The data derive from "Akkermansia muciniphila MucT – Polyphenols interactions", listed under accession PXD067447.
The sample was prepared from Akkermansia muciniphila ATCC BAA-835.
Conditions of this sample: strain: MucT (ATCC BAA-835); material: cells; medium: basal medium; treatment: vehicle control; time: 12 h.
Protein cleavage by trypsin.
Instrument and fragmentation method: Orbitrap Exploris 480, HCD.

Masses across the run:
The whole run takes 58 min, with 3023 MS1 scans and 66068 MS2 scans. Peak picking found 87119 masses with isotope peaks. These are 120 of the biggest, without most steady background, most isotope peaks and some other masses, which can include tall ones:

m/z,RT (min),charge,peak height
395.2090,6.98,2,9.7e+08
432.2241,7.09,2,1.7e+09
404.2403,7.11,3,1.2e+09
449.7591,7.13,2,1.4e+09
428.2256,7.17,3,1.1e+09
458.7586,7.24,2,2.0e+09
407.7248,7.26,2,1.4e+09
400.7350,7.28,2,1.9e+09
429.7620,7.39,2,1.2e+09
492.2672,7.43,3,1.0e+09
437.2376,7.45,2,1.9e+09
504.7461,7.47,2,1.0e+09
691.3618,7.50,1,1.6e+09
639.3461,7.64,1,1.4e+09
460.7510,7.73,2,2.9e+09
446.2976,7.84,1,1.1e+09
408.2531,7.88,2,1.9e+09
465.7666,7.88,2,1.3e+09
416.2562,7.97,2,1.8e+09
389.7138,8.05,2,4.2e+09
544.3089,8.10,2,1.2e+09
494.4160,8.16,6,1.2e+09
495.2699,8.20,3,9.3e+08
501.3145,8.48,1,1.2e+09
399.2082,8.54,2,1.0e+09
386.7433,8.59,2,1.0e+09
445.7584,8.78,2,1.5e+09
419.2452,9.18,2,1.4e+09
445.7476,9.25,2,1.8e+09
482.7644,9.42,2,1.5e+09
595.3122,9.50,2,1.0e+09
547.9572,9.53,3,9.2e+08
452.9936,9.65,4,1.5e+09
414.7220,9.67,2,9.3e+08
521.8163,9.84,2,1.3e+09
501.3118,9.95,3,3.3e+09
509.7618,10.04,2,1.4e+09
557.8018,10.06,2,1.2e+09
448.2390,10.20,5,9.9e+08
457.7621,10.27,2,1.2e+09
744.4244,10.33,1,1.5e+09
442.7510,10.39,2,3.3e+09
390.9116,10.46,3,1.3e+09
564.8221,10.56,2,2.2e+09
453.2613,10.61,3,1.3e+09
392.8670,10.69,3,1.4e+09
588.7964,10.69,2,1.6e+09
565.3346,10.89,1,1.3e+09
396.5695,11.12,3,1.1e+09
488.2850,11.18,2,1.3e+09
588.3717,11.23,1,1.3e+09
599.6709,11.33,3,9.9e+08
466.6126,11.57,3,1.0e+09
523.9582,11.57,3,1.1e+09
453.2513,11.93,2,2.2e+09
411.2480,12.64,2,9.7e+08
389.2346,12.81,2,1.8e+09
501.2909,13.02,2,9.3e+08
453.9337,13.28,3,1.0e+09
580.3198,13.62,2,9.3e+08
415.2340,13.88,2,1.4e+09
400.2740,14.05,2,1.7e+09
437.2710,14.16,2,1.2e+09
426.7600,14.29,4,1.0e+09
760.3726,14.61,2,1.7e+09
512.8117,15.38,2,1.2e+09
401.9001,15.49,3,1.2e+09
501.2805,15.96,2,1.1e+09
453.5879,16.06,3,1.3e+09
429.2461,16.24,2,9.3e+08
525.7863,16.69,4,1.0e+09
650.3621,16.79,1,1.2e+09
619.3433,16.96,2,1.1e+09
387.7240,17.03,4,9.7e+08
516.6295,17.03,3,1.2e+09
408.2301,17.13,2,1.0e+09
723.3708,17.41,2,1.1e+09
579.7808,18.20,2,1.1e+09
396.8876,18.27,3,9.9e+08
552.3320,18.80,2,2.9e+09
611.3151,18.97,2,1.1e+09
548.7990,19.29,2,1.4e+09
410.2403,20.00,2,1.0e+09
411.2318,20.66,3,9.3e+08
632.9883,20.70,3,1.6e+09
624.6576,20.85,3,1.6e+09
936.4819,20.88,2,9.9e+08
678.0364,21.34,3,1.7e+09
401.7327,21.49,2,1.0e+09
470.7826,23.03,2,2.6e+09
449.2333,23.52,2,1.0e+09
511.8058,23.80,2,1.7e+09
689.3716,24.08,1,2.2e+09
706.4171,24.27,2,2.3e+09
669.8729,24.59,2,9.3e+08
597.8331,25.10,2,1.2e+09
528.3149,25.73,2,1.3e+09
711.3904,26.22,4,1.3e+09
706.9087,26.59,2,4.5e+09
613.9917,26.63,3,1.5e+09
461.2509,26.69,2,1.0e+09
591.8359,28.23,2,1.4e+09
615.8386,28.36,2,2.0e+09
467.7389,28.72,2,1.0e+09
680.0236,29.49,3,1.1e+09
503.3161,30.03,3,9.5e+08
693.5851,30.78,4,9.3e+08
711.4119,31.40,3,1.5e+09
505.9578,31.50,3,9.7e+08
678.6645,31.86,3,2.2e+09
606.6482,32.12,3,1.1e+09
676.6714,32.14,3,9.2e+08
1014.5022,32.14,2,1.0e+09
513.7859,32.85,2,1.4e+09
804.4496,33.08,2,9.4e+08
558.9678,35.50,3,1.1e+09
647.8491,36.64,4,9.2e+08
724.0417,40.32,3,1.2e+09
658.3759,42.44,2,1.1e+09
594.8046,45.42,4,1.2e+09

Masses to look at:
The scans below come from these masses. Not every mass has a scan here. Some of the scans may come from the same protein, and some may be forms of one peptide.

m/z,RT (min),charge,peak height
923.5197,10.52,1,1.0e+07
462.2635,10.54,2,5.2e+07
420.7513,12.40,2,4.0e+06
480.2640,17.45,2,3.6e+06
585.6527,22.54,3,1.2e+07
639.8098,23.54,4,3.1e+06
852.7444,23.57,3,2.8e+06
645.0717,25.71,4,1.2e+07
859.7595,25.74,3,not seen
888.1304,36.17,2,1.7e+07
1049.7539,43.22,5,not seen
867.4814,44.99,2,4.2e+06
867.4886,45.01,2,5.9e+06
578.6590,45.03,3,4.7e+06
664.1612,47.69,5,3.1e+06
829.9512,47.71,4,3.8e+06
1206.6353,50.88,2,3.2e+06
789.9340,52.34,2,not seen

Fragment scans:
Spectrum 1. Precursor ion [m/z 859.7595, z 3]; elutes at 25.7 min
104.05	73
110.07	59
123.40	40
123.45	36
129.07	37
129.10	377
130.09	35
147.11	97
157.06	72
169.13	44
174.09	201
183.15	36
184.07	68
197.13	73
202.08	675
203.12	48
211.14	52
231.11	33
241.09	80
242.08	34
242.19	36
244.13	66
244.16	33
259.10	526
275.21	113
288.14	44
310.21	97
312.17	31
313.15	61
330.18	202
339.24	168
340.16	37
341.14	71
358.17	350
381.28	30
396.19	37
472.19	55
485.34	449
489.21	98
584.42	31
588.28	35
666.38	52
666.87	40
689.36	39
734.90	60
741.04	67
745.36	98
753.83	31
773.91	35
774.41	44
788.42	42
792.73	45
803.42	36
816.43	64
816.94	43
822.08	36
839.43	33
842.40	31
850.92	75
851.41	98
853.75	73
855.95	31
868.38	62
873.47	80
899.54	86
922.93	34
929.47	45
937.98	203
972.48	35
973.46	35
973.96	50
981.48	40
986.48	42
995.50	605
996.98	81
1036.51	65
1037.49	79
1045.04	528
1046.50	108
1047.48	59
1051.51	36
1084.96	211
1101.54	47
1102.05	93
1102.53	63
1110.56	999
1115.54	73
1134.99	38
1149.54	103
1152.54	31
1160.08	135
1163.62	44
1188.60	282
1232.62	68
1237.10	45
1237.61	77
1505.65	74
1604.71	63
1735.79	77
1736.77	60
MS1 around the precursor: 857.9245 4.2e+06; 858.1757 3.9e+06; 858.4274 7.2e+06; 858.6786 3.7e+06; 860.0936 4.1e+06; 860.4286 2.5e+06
Best candidate: NSGVMVDENYHFREPSMVPLKK
Estimated probability: 0.99
Protein: beta-N-acetylhexosaminidase (Amuc_1815, B2UN22)
Assigned peaks: {"104.05": "immonium M", "110.07": "immonium H", "129.10": "y1-H2O", "130.09": "y1-NH3", "147.11": "y1", "169.13": "internal-VP-CO", "174.09": "a2", "183.15": "internal-PL-CO", "184.07": "b2-H2O", "197.13": "internal-VP", "202.08": "b2", "203.12": "internal-VM-CO", "211.14": "internal-PL", "231.11": "internal-VM", "241.09": "b3-H2O", "242.08": "b3-NH3", "242.19": "internal-LK", "244.13": "internal-SGV", "259.10": "b3", "275.21": "y2", "288.14": "internal-GVM", "310.21": "internal-VPL", "330.18": "a4", "339.24": "internal-PLK", "340.16": "b4-H2O", "341.14": "b4-NH3", "358.17": "b4", "472.19": "b5-NH3", "485.34": "y4", "489.21": "b5", "584.42": "y5", "588.28": "b6", "666.38": "y11²⁺", "734.90": "y12²⁺", "792.73": "y20³⁺", "816.43": "y13²⁺", "853.75": "parent-H2O³⁺", "873.47": "y14²⁺", "899.54": "y8", "929.47": "y15-NH3²⁺", "937.98": "y15²⁺", "986.48": "y16-H2O²⁺", "995.50": "y16²⁺", "1036.51": "y17-NH3²⁺", "1045.04": "y17²⁺", "1101.54": "y18-H2O²⁺", "1102.05": "y18-NH3²⁺", "1110.56": "y18²⁺", "1160.08": "y19²⁺", "1188.60": "y20²⁺"}

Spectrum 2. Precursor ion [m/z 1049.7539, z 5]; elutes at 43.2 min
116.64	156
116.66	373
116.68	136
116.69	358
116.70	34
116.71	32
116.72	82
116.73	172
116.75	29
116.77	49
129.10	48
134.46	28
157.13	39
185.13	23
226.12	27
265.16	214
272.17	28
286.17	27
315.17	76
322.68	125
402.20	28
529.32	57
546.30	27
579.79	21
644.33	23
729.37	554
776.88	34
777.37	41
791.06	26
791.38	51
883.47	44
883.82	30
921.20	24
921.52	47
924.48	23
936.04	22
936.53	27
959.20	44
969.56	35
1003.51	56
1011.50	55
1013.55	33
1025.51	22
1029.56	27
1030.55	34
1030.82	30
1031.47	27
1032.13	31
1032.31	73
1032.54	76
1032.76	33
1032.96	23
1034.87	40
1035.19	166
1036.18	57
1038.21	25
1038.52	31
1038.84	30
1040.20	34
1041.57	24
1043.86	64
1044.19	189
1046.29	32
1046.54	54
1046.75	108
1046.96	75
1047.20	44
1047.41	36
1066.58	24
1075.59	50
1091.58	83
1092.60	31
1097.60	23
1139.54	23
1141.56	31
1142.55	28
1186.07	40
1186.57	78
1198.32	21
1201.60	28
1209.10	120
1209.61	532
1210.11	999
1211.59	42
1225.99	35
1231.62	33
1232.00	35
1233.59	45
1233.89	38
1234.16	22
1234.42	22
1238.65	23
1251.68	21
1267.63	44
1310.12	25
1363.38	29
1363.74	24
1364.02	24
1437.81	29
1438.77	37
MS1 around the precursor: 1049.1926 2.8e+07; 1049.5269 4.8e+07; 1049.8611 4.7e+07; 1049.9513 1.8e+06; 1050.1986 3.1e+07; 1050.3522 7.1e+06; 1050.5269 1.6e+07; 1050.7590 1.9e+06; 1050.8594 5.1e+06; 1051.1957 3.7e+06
Best candidate: not identified

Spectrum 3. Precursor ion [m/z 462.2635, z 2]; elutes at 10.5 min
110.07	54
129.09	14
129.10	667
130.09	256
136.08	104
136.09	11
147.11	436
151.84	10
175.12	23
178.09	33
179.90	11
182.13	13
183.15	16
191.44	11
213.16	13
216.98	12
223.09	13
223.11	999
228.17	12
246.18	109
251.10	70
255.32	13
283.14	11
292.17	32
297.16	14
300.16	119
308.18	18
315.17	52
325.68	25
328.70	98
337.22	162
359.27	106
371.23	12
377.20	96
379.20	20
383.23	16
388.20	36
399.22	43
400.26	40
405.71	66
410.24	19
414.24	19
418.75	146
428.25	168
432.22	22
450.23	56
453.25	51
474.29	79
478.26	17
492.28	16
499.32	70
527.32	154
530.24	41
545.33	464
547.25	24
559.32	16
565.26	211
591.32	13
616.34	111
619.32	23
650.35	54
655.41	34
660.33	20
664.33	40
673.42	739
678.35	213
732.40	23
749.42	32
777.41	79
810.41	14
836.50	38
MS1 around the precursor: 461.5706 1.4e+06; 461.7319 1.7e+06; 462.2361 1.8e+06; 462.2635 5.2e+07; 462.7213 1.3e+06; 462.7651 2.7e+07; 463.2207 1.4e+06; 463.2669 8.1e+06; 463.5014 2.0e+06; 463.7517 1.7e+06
Best candidate: SYKADIVK
Estimated probability: 0.99
Protein: 3-dehydroquinate dehydratase (Amuc_1495, B2UL44)
Assigned peaks: {"129.10": "y1-H2O", "130.09": "y1-NH3", "136.08": "immonium Y", "147.11": "y1", "213.16": "internal-IV", "223.11": "a2", "228.17": "y2-H2O", "246.18": "y2", "251.10": "b2", "283.14": "b5²⁺", "292.17": "internal-YK", "300.16": "internal-ADI", "315.17": "internal-KAD", "328.70": "y6-NH3²⁺", "337.22": "y6²⁺", "359.27": "y3", "379.20": "b3", "399.22": "internal-ADIV", "410.24": "y7-NH3²⁺", "418.75": "y7²⁺", "428.25": "internal-KADI", "432.22": "b4-H2O", "450.23": "b4", "474.29": "y4", "527.32": "y5-H2O", "545.33": "y5", "547.25": "b5-H2O", "565.26": "b5", "650.35": "a6", "655.41": "y6-H2O", "660.33": "b6-H2O", "673.42": "y6", "678.35": "b6", "749.42": "a7", "777.41": "b7"}

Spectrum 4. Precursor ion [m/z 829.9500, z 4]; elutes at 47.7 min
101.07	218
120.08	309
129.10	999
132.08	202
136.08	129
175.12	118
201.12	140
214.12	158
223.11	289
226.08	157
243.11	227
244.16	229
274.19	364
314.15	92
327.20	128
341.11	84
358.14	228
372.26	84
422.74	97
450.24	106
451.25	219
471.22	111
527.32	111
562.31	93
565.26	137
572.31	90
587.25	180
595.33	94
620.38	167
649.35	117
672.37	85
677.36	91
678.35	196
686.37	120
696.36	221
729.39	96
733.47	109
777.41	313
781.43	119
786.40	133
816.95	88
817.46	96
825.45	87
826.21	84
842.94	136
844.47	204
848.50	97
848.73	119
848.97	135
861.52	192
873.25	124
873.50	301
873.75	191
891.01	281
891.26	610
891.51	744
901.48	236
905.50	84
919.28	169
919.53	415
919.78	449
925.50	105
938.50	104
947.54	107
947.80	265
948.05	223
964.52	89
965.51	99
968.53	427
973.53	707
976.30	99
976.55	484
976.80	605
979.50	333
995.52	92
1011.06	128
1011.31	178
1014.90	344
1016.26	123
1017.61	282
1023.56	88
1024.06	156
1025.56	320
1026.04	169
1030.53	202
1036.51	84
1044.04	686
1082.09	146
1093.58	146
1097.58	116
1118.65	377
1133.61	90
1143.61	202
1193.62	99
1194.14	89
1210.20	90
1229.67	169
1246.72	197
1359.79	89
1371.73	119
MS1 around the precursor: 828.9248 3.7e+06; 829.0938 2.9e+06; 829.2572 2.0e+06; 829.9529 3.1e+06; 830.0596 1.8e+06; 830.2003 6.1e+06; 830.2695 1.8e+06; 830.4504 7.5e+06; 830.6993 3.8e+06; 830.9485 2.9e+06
Compared with scan 3, this peptide measures about 2393.26 Da heavier. The peaks in common include that scan's b4, b5, b6 and b7.
Best candidate: SYKADIVKFAFTPCLASDIQTGVQLFTKPK
Estimated probability: 0.99
Protein: 3-dehydroquinate dehydratase (Amuc_1495, B2UL44)
Assigned peaks: {"101.07": "immonium Q", "120.08": "immonium F", "129.10": "y1-H2O", "136.08": "immonium Y", "223.11": "a2", "244.16": "y2", "314.15": "internal-PCL", "327.20": "internal-TKP", "372.26": "y3", "450.24": "b4", "562.31": "b10²⁺", "565.26": "b5", "587.25": "internal-PCLASD", "620.38": "y5", "649.35": "y18³⁺", "677.36": "b12-H2O²⁺", "678.35": "b6", "686.37": "b12²⁺", "733.47": "y6", "777.41": "b7", "781.43": "y14²⁺", "786.40": "b14²⁺", "816.95": "y15²⁺", "817.46": "y15²⁺+i", "825.45": "parent-H2O⁴⁺", "842.94": "b15²⁺", "861.52": "y7", "873.50": "y16²⁺", "905.50": "b8", "964.52": "y18-H2O²⁺", "973.53": "y18²⁺", "979.50": "b18²⁺", "1017.61": "y9", "1024.06": "y19²⁺", "1097.58": "y20²⁺", "1118.65": "y10", "1229.67": "y11-NH3", "1246.72": "y11", "1359.79": "y12", "1371.73": "b12"}

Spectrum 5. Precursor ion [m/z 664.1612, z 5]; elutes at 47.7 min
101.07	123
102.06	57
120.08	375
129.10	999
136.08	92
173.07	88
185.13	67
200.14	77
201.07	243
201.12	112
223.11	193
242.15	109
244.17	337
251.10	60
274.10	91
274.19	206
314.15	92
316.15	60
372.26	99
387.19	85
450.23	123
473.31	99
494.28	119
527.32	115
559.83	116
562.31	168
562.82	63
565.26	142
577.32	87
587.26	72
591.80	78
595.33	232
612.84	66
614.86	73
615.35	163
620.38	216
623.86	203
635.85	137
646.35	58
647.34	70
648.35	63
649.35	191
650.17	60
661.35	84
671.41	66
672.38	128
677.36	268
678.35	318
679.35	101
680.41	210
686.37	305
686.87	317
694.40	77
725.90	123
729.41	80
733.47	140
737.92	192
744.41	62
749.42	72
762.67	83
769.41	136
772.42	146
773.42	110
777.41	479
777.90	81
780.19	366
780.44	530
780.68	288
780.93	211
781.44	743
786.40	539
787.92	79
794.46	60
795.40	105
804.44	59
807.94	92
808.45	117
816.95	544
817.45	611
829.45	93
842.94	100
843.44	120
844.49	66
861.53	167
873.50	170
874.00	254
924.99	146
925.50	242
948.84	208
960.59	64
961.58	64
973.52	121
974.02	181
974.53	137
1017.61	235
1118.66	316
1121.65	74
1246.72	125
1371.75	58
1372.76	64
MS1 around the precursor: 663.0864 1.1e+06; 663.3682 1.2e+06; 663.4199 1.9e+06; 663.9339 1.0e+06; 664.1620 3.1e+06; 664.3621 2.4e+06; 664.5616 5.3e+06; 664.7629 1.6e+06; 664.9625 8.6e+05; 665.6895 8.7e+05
The same neutral mass as scan 4, in a different charge state and at about the same time. Shared peaks include that scan's y9, y10, y11, y14²⁺, y15²⁺, y16²⁺, y18²⁺ and y18³⁺.
Best candidate: SYKADIVKFAFTPCLASDIQTGVQLFTKPK
Estimated probability: 0.99
Protein: 3-dehydroquinate dehydratase (Amuc_1495, B2UL44)
Assigned peaks: {"101.07": "immonium Q", "120.08": "immonium F", "129.10": "y1-H2O", "136.08": "immonium Y", "173.07": "internal-PC-CO", "185.13": "internal-LA", "200.14": "internal-KA", "201.07": "internal-PC", "223.11": "a2", "242.15": "internal-IQ", "244.17": "y2", "251.10": "b2", "274.10": "internal-ASD", "314.15": "internal-PCL", "372.26": "y3", "387.19": "internal-LASD", "450.23": "b4", "473.31": "y4", "494.28": "internal-KFAF", "559.83": "y10²⁺", "562.31": "b10²⁺", "565.26": "b5", "614.86": "y11-H2O²⁺", "615.35": "y11-NH3²⁺", "620.38": "y5", "623.86": "y11²⁺", "635.85": "b11²⁺", "649.35": "y18³⁺", "671.41": "y12-H2O²⁺", "677.36": "b12-H2O²⁺", "678.35": "b6", "680.41": "y12²⁺", "686.37": "b12²⁺", "686.87": "b12²⁺+i", "725.90": "b13-H2O²⁺", "729.41": "y13-NH3²⁺", "733.47": "y6", "737.92": "y13²⁺", "749.42": "a7", "772.42": "y14-H2O²⁺", "777.41": "b7", "781.44": "y14²⁺", "786.40": "b14²⁺", "807.94": "y15-H2O²⁺", "808.45": "y15-NH3²⁺", "816.95": "y15²⁺", "817.45": "y15²⁺+i", "842.94": "b15²⁺", "843.44": "b15²⁺+i", "844.49": "y7-NH3", "861.53": "y7", "873.50": "y16²⁺", "874.00": "y16²⁺+i", "924.99": "y17²⁺", "925.50": "y17²⁺+i", "960.59": "y8", "973.52": "y18²⁺", "974.02": "y18²⁺+i", "1017.61": "y9", "1118.66": "y10", "1246.72": "y11", "1371.75": "b12", "1372.76": "b12+i"}

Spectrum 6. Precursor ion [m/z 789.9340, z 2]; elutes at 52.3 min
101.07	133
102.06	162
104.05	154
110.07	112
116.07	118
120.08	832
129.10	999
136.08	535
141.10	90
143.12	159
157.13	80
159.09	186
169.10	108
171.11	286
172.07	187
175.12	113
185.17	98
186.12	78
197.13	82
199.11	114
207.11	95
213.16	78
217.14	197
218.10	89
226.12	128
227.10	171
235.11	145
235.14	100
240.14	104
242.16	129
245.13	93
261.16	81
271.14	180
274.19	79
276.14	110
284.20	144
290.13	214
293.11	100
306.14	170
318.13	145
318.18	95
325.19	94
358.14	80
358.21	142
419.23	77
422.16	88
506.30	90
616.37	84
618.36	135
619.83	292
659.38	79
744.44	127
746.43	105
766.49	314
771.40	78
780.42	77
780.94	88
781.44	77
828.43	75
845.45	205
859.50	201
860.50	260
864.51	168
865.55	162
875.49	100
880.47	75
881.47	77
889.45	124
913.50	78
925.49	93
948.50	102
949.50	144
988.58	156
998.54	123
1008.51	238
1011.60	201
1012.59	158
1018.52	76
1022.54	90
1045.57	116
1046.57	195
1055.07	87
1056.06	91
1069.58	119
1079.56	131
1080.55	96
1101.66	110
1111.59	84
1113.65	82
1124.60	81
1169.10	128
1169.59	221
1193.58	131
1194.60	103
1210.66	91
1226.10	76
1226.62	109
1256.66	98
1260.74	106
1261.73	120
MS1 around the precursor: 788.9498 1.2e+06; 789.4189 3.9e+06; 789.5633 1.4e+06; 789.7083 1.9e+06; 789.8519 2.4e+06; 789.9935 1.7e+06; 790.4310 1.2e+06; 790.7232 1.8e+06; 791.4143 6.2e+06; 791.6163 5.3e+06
Best candidate: WMFTFVPVLVNPK via the M+1 peak
Estimated probability: 0.55
Other contenders: something unlisted (0.45)
Protein: beta-N-acetylhexosaminidase (Amuc_1815, B2UN22), if the peptide is right
Assigned peaks: {"104.05": "immonium M", "120.08": "immonium F", "129.10": "y1-H2O", "159.09": "immonium W", "290.13": "a2", "318.13": "b2", "358.21": "y3", "766.49": "y7", "780.42": "parent-H2O²⁺", "865.55": "y8", "1008.51": "b8", "1113.65": "y10", "1260.74": "y11"}

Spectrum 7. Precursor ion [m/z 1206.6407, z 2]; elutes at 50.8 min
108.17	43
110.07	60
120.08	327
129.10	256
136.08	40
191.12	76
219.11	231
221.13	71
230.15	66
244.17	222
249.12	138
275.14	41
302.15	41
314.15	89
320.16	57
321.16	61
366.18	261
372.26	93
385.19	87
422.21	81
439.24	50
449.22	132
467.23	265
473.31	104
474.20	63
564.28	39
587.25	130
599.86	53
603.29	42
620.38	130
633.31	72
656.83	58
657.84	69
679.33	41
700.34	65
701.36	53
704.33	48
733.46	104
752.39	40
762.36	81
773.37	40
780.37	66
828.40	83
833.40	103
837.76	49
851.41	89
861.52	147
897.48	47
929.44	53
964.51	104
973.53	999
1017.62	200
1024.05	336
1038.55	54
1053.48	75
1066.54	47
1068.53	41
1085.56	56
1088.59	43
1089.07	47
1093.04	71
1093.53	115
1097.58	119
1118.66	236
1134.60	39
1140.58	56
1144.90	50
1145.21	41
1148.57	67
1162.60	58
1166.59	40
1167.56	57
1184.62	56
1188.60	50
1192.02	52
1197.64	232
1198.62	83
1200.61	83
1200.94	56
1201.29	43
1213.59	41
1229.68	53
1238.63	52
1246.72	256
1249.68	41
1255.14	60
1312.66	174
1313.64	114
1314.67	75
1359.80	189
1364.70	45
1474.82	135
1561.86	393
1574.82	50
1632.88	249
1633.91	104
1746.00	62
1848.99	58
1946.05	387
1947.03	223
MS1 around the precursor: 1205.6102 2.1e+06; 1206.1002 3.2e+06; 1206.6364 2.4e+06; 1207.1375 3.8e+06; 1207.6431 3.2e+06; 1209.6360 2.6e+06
Relative to scan 5, the neutral mass is about 904.50 Da lighter. Shared peaks include scan 5's y4, y5, y6, y7, y9, y10, y11 and y18²⁺.
Best candidate: FAFTPCLASDIQTGVQLFTKPK
Estimated probability: 0.99
Protein: 3-dehydroquinate dehydratase (Amuc_1495, B2UL44)
Assigned peaks: {"120.08": "immonium F", "129.10": "y1-H2O", "191.12": "a2", "219.11": "b2", "221.13": "internal-FT-CO", "230.15": "internal-TK", "244.17": "y2", "249.12": "internal-FT", "302.15": "internal-AFT-H2O", "314.15": "internal-PCL", "320.16": "internal-AFT", "366.18": "b3", "372.26": "y3", "385.19": "internal-PCLA", "439.24": "a4", "449.22": "b4-H2O", "467.23": "b4", "473.31": "y4", "564.28": "b5", "587.25": "internal-PCLASD", "620.38": "y5", "733.46": "y6", "762.36": "b7-H2O", "780.37": "b7", "833.40": "b8-H2O", "851.41": "b8", "861.52": "y7", "964.51": "y18-H2O²⁺", "973.53": "y18²⁺", "1017.62": "y9", "1024.05": "y19²⁺", "1053.48": "b10", "1088.59": "y20-H2O²⁺", "1089.07": "y20-NH3²⁺", "1097.58": "y20²⁺", "1118.66": "y10", "1197.64": "parent-H2O²⁺", "1229.68": "y11-NH3", "1246.72": "y11", "1359.80": "y12", "1474.82": "y13", "1561.86": "y14", "1632.88": "y15", "1746.00": "y16", "1848.99": "y17", "1946.05": "y18"}

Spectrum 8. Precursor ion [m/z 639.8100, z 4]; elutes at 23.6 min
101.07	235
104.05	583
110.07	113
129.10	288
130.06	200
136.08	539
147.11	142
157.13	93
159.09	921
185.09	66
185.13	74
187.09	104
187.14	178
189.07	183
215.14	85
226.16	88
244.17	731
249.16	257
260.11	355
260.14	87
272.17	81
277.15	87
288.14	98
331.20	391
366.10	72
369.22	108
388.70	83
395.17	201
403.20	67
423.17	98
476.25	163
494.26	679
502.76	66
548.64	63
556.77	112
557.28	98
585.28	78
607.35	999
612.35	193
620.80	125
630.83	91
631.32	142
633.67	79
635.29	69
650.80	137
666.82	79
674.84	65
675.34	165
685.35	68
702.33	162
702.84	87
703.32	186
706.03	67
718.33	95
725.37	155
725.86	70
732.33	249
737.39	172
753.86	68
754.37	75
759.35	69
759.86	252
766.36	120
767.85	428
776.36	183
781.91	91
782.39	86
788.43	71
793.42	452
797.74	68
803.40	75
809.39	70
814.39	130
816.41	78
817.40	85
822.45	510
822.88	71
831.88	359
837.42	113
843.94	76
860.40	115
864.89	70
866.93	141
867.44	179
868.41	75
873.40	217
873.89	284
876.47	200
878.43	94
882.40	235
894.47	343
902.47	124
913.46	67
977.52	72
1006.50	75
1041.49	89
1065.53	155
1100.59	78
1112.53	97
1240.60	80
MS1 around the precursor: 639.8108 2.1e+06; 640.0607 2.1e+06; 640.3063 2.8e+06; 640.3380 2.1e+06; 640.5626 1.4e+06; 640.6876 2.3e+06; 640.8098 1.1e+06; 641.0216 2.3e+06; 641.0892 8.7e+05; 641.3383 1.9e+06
Best candidate: MGAYPHKNHTYYAQTWIYSPK
Estimated probability: 0.99
Protein: beta-N-acetylhexosaminidase (Amuc_1815, B2UN22)
Assigned peaks: {"101.07": "immonium Q", "104.05": "immonium M", "110.07": "immonium H", "129.10": "y1-H2O", "136.08": "immonium Y", "147.11": "y1", "159.09": "immonium W", "185.09": "internal-SP", "189.07": "b2", "226.16": "y2-H2O", "244.17": "y2", "249.16": "internal-IY-CO", "260.11": "b3", "260.14": "internal-TW-CO", "277.15": "internal-IY", "288.14": "internal-TW", "331.20": "y3", "388.70": "y6-NH3²⁺", "395.17": "a4", "423.17": "b4", "476.25": "y4-H2O", "494.26": "y4", "502.76": "y8-H2O²⁺", "607.35": "y5", "650.80": "b11²⁺", "732.33": "b12²⁺", "767.85": "b13²⁺", "793.42": "y6", "831.88": "b14²⁺", "873.40": "b15-H2O²⁺", "873.89": "b15-NH3²⁺", "882.40": "b15²⁺", "894.47": "y7"}

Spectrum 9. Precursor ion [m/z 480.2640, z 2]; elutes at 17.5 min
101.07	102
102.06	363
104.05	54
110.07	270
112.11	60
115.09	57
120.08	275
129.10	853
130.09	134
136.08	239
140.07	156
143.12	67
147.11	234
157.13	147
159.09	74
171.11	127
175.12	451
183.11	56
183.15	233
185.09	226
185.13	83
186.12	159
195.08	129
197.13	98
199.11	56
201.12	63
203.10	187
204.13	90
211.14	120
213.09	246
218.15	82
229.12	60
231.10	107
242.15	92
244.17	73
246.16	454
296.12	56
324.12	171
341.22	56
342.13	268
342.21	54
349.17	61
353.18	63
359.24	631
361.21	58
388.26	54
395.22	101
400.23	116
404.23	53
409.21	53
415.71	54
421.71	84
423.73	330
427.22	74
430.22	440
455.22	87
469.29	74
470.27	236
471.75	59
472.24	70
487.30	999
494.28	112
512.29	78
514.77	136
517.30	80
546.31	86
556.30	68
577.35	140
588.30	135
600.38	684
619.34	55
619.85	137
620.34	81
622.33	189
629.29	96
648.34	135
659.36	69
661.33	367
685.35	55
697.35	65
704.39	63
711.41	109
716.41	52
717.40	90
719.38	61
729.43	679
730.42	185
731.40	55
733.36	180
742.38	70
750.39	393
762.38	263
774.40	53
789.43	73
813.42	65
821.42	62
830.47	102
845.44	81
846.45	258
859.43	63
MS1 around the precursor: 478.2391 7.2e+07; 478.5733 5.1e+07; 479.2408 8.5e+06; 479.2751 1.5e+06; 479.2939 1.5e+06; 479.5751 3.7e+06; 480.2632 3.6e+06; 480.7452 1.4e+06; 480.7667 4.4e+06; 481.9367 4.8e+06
Best candidate: ETELQIAR
Estimated probability: 0.90
Assigned peaks: {"101.07": "immonium Q", "102.06": "a1", "175.12": "y1", "203.10": "a2", "213.09": "b2-H2O", "231.10": "b2", "246.16": "y2", "342.13": "b3-H2O", "342.21": "y3-NH3", "359.24": "y3", "455.22": "b4-H2O", "469.29": "y4-H2O", "470.27": "y4-NH3", "471.75": "parent-NH3²⁺", "472.24": "internal-TELQ", "487.30": "y4", "600.38": "y5", "711.41": "y6-H2O", "729.43": "y6", "830.47": "y7"}

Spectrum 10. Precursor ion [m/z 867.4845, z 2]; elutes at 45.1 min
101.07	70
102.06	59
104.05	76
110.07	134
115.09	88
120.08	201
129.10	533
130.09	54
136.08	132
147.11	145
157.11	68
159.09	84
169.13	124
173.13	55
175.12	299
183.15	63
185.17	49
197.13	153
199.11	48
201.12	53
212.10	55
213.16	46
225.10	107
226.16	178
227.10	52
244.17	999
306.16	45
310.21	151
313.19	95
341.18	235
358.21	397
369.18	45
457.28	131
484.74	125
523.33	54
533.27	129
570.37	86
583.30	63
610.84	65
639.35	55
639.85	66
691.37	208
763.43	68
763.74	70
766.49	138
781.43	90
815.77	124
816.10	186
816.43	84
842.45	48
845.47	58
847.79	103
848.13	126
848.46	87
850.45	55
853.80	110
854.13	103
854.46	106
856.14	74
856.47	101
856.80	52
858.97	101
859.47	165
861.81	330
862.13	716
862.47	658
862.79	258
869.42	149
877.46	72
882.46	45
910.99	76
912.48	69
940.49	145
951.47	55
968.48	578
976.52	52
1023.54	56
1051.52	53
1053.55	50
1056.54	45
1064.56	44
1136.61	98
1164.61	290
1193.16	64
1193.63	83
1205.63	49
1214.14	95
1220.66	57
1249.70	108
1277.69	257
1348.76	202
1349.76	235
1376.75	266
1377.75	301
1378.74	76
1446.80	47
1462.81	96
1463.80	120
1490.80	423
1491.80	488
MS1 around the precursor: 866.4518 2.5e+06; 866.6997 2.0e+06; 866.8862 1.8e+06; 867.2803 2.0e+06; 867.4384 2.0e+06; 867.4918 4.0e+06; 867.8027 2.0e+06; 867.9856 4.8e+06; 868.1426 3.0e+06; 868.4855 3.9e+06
Best candidate: RWMFTFVPVLVNPK
Estimated probability: 0.99
Protein: beta-N-acetylhexosaminidase (Amuc_1815, B2UN22)
Assigned peaks: {"104.05": "immonium M", "120.08": "immonium F", "129.10": "y1-H2O", "130.09": "y1-NH3", "147.11": "y1", "159.09": "immonium W", "226.16": "y2-H2O", "244.17": "y2", "310.21": "internal-PVL", "341.18": "y3-NH3", "358.21": "y3", "457.28": "y4", "484.74": "b7²⁺", "523.33": "internal-PVLVN", "533.27": "b8²⁺", "639.35": "b10²⁺", "639.85": "b10²⁺+i", "766.49": "y7", "858.97": "parent-NH3²⁺", "859.47": "parent-NH3²⁺+i", "869.42": "b6", "940.49": "a7", "968.48": "b7", "1136.61": "a9", "1164.61": "b9", "1249.70": "a10", "1277.69": "b10", "1348.76": "a11", "1349.76": "a11+i", "1376.75": "b11", "1377.75": "b11+i", "1462.81": "a12", "1490.80": "b12", "1491.80": "b12+i"}

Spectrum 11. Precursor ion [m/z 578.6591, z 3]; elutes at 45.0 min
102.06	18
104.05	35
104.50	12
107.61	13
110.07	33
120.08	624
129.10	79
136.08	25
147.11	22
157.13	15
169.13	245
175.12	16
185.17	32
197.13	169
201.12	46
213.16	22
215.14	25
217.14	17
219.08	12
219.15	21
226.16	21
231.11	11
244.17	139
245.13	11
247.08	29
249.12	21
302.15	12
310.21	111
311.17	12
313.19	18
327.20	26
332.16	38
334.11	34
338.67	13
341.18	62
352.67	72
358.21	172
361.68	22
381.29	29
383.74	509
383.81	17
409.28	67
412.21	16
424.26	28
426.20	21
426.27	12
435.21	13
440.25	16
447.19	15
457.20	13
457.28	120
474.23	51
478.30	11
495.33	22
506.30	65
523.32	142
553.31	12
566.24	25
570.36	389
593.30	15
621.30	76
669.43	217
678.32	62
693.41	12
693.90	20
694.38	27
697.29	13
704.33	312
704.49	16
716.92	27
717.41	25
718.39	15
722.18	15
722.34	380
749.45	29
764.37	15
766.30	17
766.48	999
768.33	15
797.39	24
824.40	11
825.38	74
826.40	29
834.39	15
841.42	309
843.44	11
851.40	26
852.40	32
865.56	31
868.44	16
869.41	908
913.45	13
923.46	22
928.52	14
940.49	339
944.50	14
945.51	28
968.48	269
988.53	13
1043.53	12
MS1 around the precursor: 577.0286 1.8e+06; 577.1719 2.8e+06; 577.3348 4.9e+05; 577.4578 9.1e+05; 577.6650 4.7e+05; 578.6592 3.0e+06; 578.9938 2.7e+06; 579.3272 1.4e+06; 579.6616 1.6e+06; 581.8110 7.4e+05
The same neutral mass as scan 10, in a different charge state and at about the same time. Recurring here: that scan's b6, b7, y1, y2, y3, y4 and y7.
Best candidate: RWMFTFVPVLVNPK
Estimated probability: 0.99
Protein: beta-N-acetylhexosaminidase (Amuc_1815, B2UN22)
Assigned peaks: {"104.05": "immonium M", "120.08": "immonium F", "129.10": "y1-H2O", "147.11": "y1", "169.13": "internal-VP-CO", "185.17": "internal-VL-CO", "197.13": "internal-VP", "213.16": "internal-VL", "226.16": "y2-H2O", "231.11": "internal-FT-H2O", "244.17": "y2", "249.12": "internal-FT", "310.21": "internal-PVL", "311.17": "internal-VNP", "327.20": "internal-LVN", "341.18": "y3-NH3", "352.67": "b5-H2O²⁺", "358.21": "y3", "361.68": "b5²⁺", "383.74": "y7²⁺", "409.28": "internal-VPVL", "424.26": "internal-LVNP", "426.20": "b6-H2O²⁺", "426.27": "internal-VLVN", "435.21": "b6²⁺", "440.25": "y4-NH3", "457.20": "b3-NH3", "457.28": "y4", "474.23": "b3", "523.32": "internal-PVLVN", "566.24": "internal-WMFT", "570.36": "y5", "593.30": "a4", "621.30": "b4", "669.43": "y6", "704.33": "b5-H2O", "722.34": "b5", "749.45": "y7-NH3", "766.48": "y7", "841.42": "a6", "851.40": "b6-H2O", "865.56": "y8", "869.41": "b6", "940.49": "a7", "968.48": "b7"}

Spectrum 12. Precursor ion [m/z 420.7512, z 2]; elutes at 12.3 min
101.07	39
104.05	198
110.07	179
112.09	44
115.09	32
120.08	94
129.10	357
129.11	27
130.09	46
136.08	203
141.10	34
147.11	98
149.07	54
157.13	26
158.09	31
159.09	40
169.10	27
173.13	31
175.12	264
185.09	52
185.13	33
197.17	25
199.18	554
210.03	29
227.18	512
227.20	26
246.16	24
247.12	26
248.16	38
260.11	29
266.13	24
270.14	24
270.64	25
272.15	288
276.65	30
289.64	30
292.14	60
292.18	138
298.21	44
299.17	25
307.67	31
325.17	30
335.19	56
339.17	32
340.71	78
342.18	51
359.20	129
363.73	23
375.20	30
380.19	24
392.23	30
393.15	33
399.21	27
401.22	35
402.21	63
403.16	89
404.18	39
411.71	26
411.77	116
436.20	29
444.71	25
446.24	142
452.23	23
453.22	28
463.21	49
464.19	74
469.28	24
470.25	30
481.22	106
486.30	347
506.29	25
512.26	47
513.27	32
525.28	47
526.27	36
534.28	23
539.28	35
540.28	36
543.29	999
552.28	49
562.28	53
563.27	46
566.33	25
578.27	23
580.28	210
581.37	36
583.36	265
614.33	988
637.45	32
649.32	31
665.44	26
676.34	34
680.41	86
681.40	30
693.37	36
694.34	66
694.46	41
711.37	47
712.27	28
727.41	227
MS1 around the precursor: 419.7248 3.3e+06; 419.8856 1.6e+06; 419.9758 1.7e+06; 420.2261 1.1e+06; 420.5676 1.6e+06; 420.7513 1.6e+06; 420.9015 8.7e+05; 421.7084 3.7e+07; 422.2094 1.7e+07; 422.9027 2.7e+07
Best candidate: ILAPSPSR
Estimated probability: 0.99
Protein: beta-N-acetylhexosaminidase (Amuc_1815, B2UN22)
Assigned peaks: {"112.09": "immonium R-NH3", "129.11": "immonium R", "141.10": "internal-AP-CO", "157.13": "internal-LA-CO", "158.09": "y1-NH3", "169.10": "internal-AP", "175.12": "y1", "185.09": "internal-PS", "185.13": "internal-LA", "199.18": "a2", "227.18": "b2", "272.15": "y5²⁺", "298.21": "b3", "307.67": "y6²⁺", "342.18": "y3-NH3", "359.20": "y3", "446.24": "y4", "525.28": "y5-H2O", "526.27": "y5-NH3", "543.29": "y5", "614.33": "y6", "727.41": "y7"}
Another precursor seems to contribute: QSHGAVPPPTLR [z=3] - b5 481.22, y4 486.30, b6 580.28, y6 680.41

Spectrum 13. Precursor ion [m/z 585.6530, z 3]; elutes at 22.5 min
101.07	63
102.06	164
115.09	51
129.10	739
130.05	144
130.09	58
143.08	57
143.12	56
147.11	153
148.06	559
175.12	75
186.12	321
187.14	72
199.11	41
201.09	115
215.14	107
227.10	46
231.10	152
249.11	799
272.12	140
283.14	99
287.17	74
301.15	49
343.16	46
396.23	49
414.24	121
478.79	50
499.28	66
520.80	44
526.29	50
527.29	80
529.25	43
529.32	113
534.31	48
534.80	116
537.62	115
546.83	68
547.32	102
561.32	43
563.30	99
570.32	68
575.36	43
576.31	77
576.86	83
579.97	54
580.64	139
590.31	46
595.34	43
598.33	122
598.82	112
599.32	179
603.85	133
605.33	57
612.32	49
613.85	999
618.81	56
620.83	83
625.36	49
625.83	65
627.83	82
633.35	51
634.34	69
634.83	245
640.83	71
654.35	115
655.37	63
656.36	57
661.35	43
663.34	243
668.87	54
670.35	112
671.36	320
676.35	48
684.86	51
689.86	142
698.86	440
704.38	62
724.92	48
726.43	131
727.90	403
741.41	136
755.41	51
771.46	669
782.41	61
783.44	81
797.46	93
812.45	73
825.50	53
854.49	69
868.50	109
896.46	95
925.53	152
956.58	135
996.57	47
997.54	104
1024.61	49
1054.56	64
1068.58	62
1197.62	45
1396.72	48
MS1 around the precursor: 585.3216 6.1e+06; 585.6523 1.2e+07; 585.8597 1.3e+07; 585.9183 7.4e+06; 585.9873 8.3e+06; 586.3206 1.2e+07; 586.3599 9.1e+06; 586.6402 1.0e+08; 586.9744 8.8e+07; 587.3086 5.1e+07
Best candidate: DGKLDPVIGRASEIER
Estimated probability: 0.90
Assigned peaks: {"102.06": "immonium E", "175.12": "y1", "199.11": "b4-NH3²⁺", "283.14": "b3-H2O", "301.15": "b3", "396.23": "b4-H2O", "414.24": "b4", "579.97": "parent-NH3³⁺", "605.33": "b12²⁺", "613.85": "y11²⁺", "671.36": "y12²⁺", "727.90": "y13²⁺", "782.41": "b15-NH3²⁺", "783.44": "y14-NH3²⁺"}
Another precursor seems to contribute: AALRDAKAAEAEAAGITE [z=3] - b2 143.08, y1 148.06, y2 249.11, b5 527.29, b6 598.33, b7 726.43, b8 797.46, b9 868.50, b10 997.54, b11 1068.58, b12 1197.62, b15 1396.72

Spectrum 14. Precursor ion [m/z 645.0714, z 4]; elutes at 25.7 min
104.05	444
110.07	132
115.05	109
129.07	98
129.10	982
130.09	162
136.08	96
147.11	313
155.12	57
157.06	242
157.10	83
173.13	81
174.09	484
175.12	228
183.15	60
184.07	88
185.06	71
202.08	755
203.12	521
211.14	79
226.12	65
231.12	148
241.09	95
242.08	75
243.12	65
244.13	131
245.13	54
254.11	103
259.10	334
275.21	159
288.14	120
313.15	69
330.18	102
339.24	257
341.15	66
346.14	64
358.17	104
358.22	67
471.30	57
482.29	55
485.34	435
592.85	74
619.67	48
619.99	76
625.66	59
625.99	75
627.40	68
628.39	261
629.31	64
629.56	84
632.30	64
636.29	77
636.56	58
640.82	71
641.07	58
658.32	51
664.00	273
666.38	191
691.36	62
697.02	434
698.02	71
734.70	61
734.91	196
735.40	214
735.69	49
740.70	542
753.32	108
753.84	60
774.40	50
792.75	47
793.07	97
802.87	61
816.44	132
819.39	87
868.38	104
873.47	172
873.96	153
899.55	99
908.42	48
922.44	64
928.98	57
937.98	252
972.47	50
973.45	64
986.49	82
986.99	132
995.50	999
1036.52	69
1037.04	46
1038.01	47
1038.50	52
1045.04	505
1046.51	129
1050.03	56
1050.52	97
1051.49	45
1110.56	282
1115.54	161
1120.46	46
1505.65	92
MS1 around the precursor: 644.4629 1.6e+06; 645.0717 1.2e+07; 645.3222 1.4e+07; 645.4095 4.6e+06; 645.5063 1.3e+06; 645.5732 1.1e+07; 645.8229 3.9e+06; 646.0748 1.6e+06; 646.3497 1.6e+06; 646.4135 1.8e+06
Same neutral mass as scan 1, in a different charge state and at about the same time. Shared peaks include scan 1's y11²⁺, y12²⁺, y13²⁺, y14²⁺, y15²⁺, y16²⁺, y17²⁺ and y18²⁺.
Best candidate: NSGVMVDENYHFREPSMVPLKK
Estimated probability: 0.99
Protein: beta-N-acetylhexosaminidase (Amuc_1815, B2UN22)
Assigned peaks: {"104.05": "immonium M", "110.07": "immonium H", "129.10": "y1-H2O", "130.09": "y1-NH3", "136.08": "immonium Y", "147.11": "y1", "157.10": "internal-GV", "174.09": "a2", "183.15": "internal-PL-CO", "184.07": "b2-H2O", "185.06": "b2-NH3", "202.08": "b2", "211.14": "internal-PL", "226.12": "internal-SGV-H2O", "241.09": "b3-H2O", "242.08": "b3-NH3", "244.13": "internal-SGV", "259.10": "b3", "275.21": "y2", "288.14": "internal-GVM", "339.24": "internal-PLK", "341.15": "b4-NH3", "346.14": "internal-MVD", "485.34": "y4", "592.85": "y10²⁺", "625.66": "y15³⁺", "625.99": "y15³⁺+i", "640.82": "parent-NH3⁴⁺", "641.07": "parent-NH3⁴⁺+i", "664.00": "y16³⁺", "666.38": "y11²⁺", "697.02": "y17³⁺", "734.91": "y12²⁺", "735.40": "y12²⁺+i", "740.70": "y18³⁺", "816.44": "y13²⁺", "873.47": "y14²⁺", "899.55": "y8", "928.98": "y15-H2O²⁺", "937.98": "y15²⁺", "986.49": "y16-H2O²⁺", "986.99": "y16-NH3²⁺", "995.50": "y16²⁺", "1036.52": "y17-NH3²⁺", "1045.04": "y17²⁺", "1110.56": "y18²⁺"}

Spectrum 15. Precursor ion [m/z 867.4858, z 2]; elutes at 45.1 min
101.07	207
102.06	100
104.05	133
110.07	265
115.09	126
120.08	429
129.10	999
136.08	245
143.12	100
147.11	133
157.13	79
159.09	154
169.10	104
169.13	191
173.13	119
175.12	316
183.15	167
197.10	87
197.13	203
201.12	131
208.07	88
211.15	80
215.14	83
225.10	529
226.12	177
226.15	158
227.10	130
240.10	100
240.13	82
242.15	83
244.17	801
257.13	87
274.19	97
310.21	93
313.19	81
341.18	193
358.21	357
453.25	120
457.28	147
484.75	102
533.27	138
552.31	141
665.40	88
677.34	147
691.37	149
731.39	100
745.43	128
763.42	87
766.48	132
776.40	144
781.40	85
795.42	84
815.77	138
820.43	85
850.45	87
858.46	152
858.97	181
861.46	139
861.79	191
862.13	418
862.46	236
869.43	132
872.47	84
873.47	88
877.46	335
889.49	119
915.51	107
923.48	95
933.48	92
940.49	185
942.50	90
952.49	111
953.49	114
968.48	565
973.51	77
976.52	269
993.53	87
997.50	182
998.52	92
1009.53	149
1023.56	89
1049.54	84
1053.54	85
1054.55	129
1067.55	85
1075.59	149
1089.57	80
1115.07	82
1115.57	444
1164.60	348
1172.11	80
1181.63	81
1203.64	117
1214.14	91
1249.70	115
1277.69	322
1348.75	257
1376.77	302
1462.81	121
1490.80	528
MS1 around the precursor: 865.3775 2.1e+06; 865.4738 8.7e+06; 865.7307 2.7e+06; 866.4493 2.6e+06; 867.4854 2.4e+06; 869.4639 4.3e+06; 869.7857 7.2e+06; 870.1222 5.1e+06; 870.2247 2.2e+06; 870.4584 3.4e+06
The same neutral mass as scan 11, at another charge and at about the same time. Recurring here: scan 11's b7, y1, y2, y3, y4 and y7.
Best candidate: RWMFTFVPVLVNPK
Estimated probability: 0.99
Protein: beta-N-acetylhexosaminidase (Amuc_1815, B2UN22)
Assigned peaks: {"104.05": "immonium M", "120.08": "immonium F", "129.10": "y1-H2O", "147.11": "y1", "159.09": "immonium W", "226.15": "y2-H2O", "244.17": "y2", "310.21": "internal-PVL", "341.18": "y3-NH3", "358.21": "y3", "457.28": "y4", "484.75": "b7²⁺", "533.27": "b8²⁺", "766.48": "y7", "858.97": "parent-NH3²⁺", "940.49": "a7", "968.48": "b7", "1164.60": "b9", "1277.69": "b10", "1376.77": "b11", "1462.81": "a12", "1490.80": "b12"}

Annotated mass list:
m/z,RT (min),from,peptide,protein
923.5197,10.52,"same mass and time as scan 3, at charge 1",SYKADIVK,3-dehydroquinate dehydratase (B2UL44)
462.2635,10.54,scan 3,SYKADIVK,3-dehydroquinate dehydratase (B2UL44)
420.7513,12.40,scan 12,ILAPSPSR,beta-N-acetylhexosaminidase (B2UN22)
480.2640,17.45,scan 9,ETELQIAR,-
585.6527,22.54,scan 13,DGKLDPVIGRASEIER,-
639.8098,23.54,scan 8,MGAYPHKNHTYYAQTWIYSPK,beta-N-acetylhexosaminidase (B2UN22)
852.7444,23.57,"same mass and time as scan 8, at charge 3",MGAYPHKNHTYYAQTWIYSPK,beta-N-acetylhexosaminidase (B2UN22)
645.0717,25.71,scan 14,NSGVMVDENYHFREPSMVPLKK,beta-N-acetylhexosaminidase (B2UN22)
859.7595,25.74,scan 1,NSGVMVDENYHFREPSMVPLKK,beta-N-acetylhexosaminidase (B2UN22)
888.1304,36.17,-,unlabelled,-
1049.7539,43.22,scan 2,unlabelled,-
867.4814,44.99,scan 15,RWMFTFVPVLVNPK,beta-N-acetylhexosaminidase (B2UN22)
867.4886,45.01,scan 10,RWMFTFVPVLVNPK,beta-N-acetylhexosaminidase (B2UN22)
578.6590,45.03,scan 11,RWMFTFVPVLVNPK,beta-N-acetylhexosaminidase (B2UN22)
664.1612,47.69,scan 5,SYKADIVKFAFTPCLASDIQTGVQLFTKPK,3-dehydroquinate dehydratase (B2UL44)
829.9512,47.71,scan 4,SYKADIVKFAFTPCLASDIQTGVQLFTKPK,3-dehydroquinate dehydratase (B2UL44)
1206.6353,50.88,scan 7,FAFTPCLASDIQTGVQLFTKPK,3-dehydroquinate dehydratase (B2UL44)
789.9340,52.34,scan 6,WMFTFVPVLVNPK via the M+1 peak (uncertain),"beta-N-acetylhexosaminidase (B2UN22), if the peptide is right"

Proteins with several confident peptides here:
- Scans 1, 8, 10, 11, 12, 14 and 15: 4 peptides of beta-N-acetylhexosaminidase (Amuc_1815, B2UN22). These scans cover residues 68-75, 585-605, 658-679 and 696-709 of its 728 residues. Scan 6 may belong here too.
- Scans 3, 4, 5 and 7: 3 peptides of 3-dehydroquinate dehydratase (Amuc_1495, B2UL44). These scans cover residues 148-177 of its 235 residues.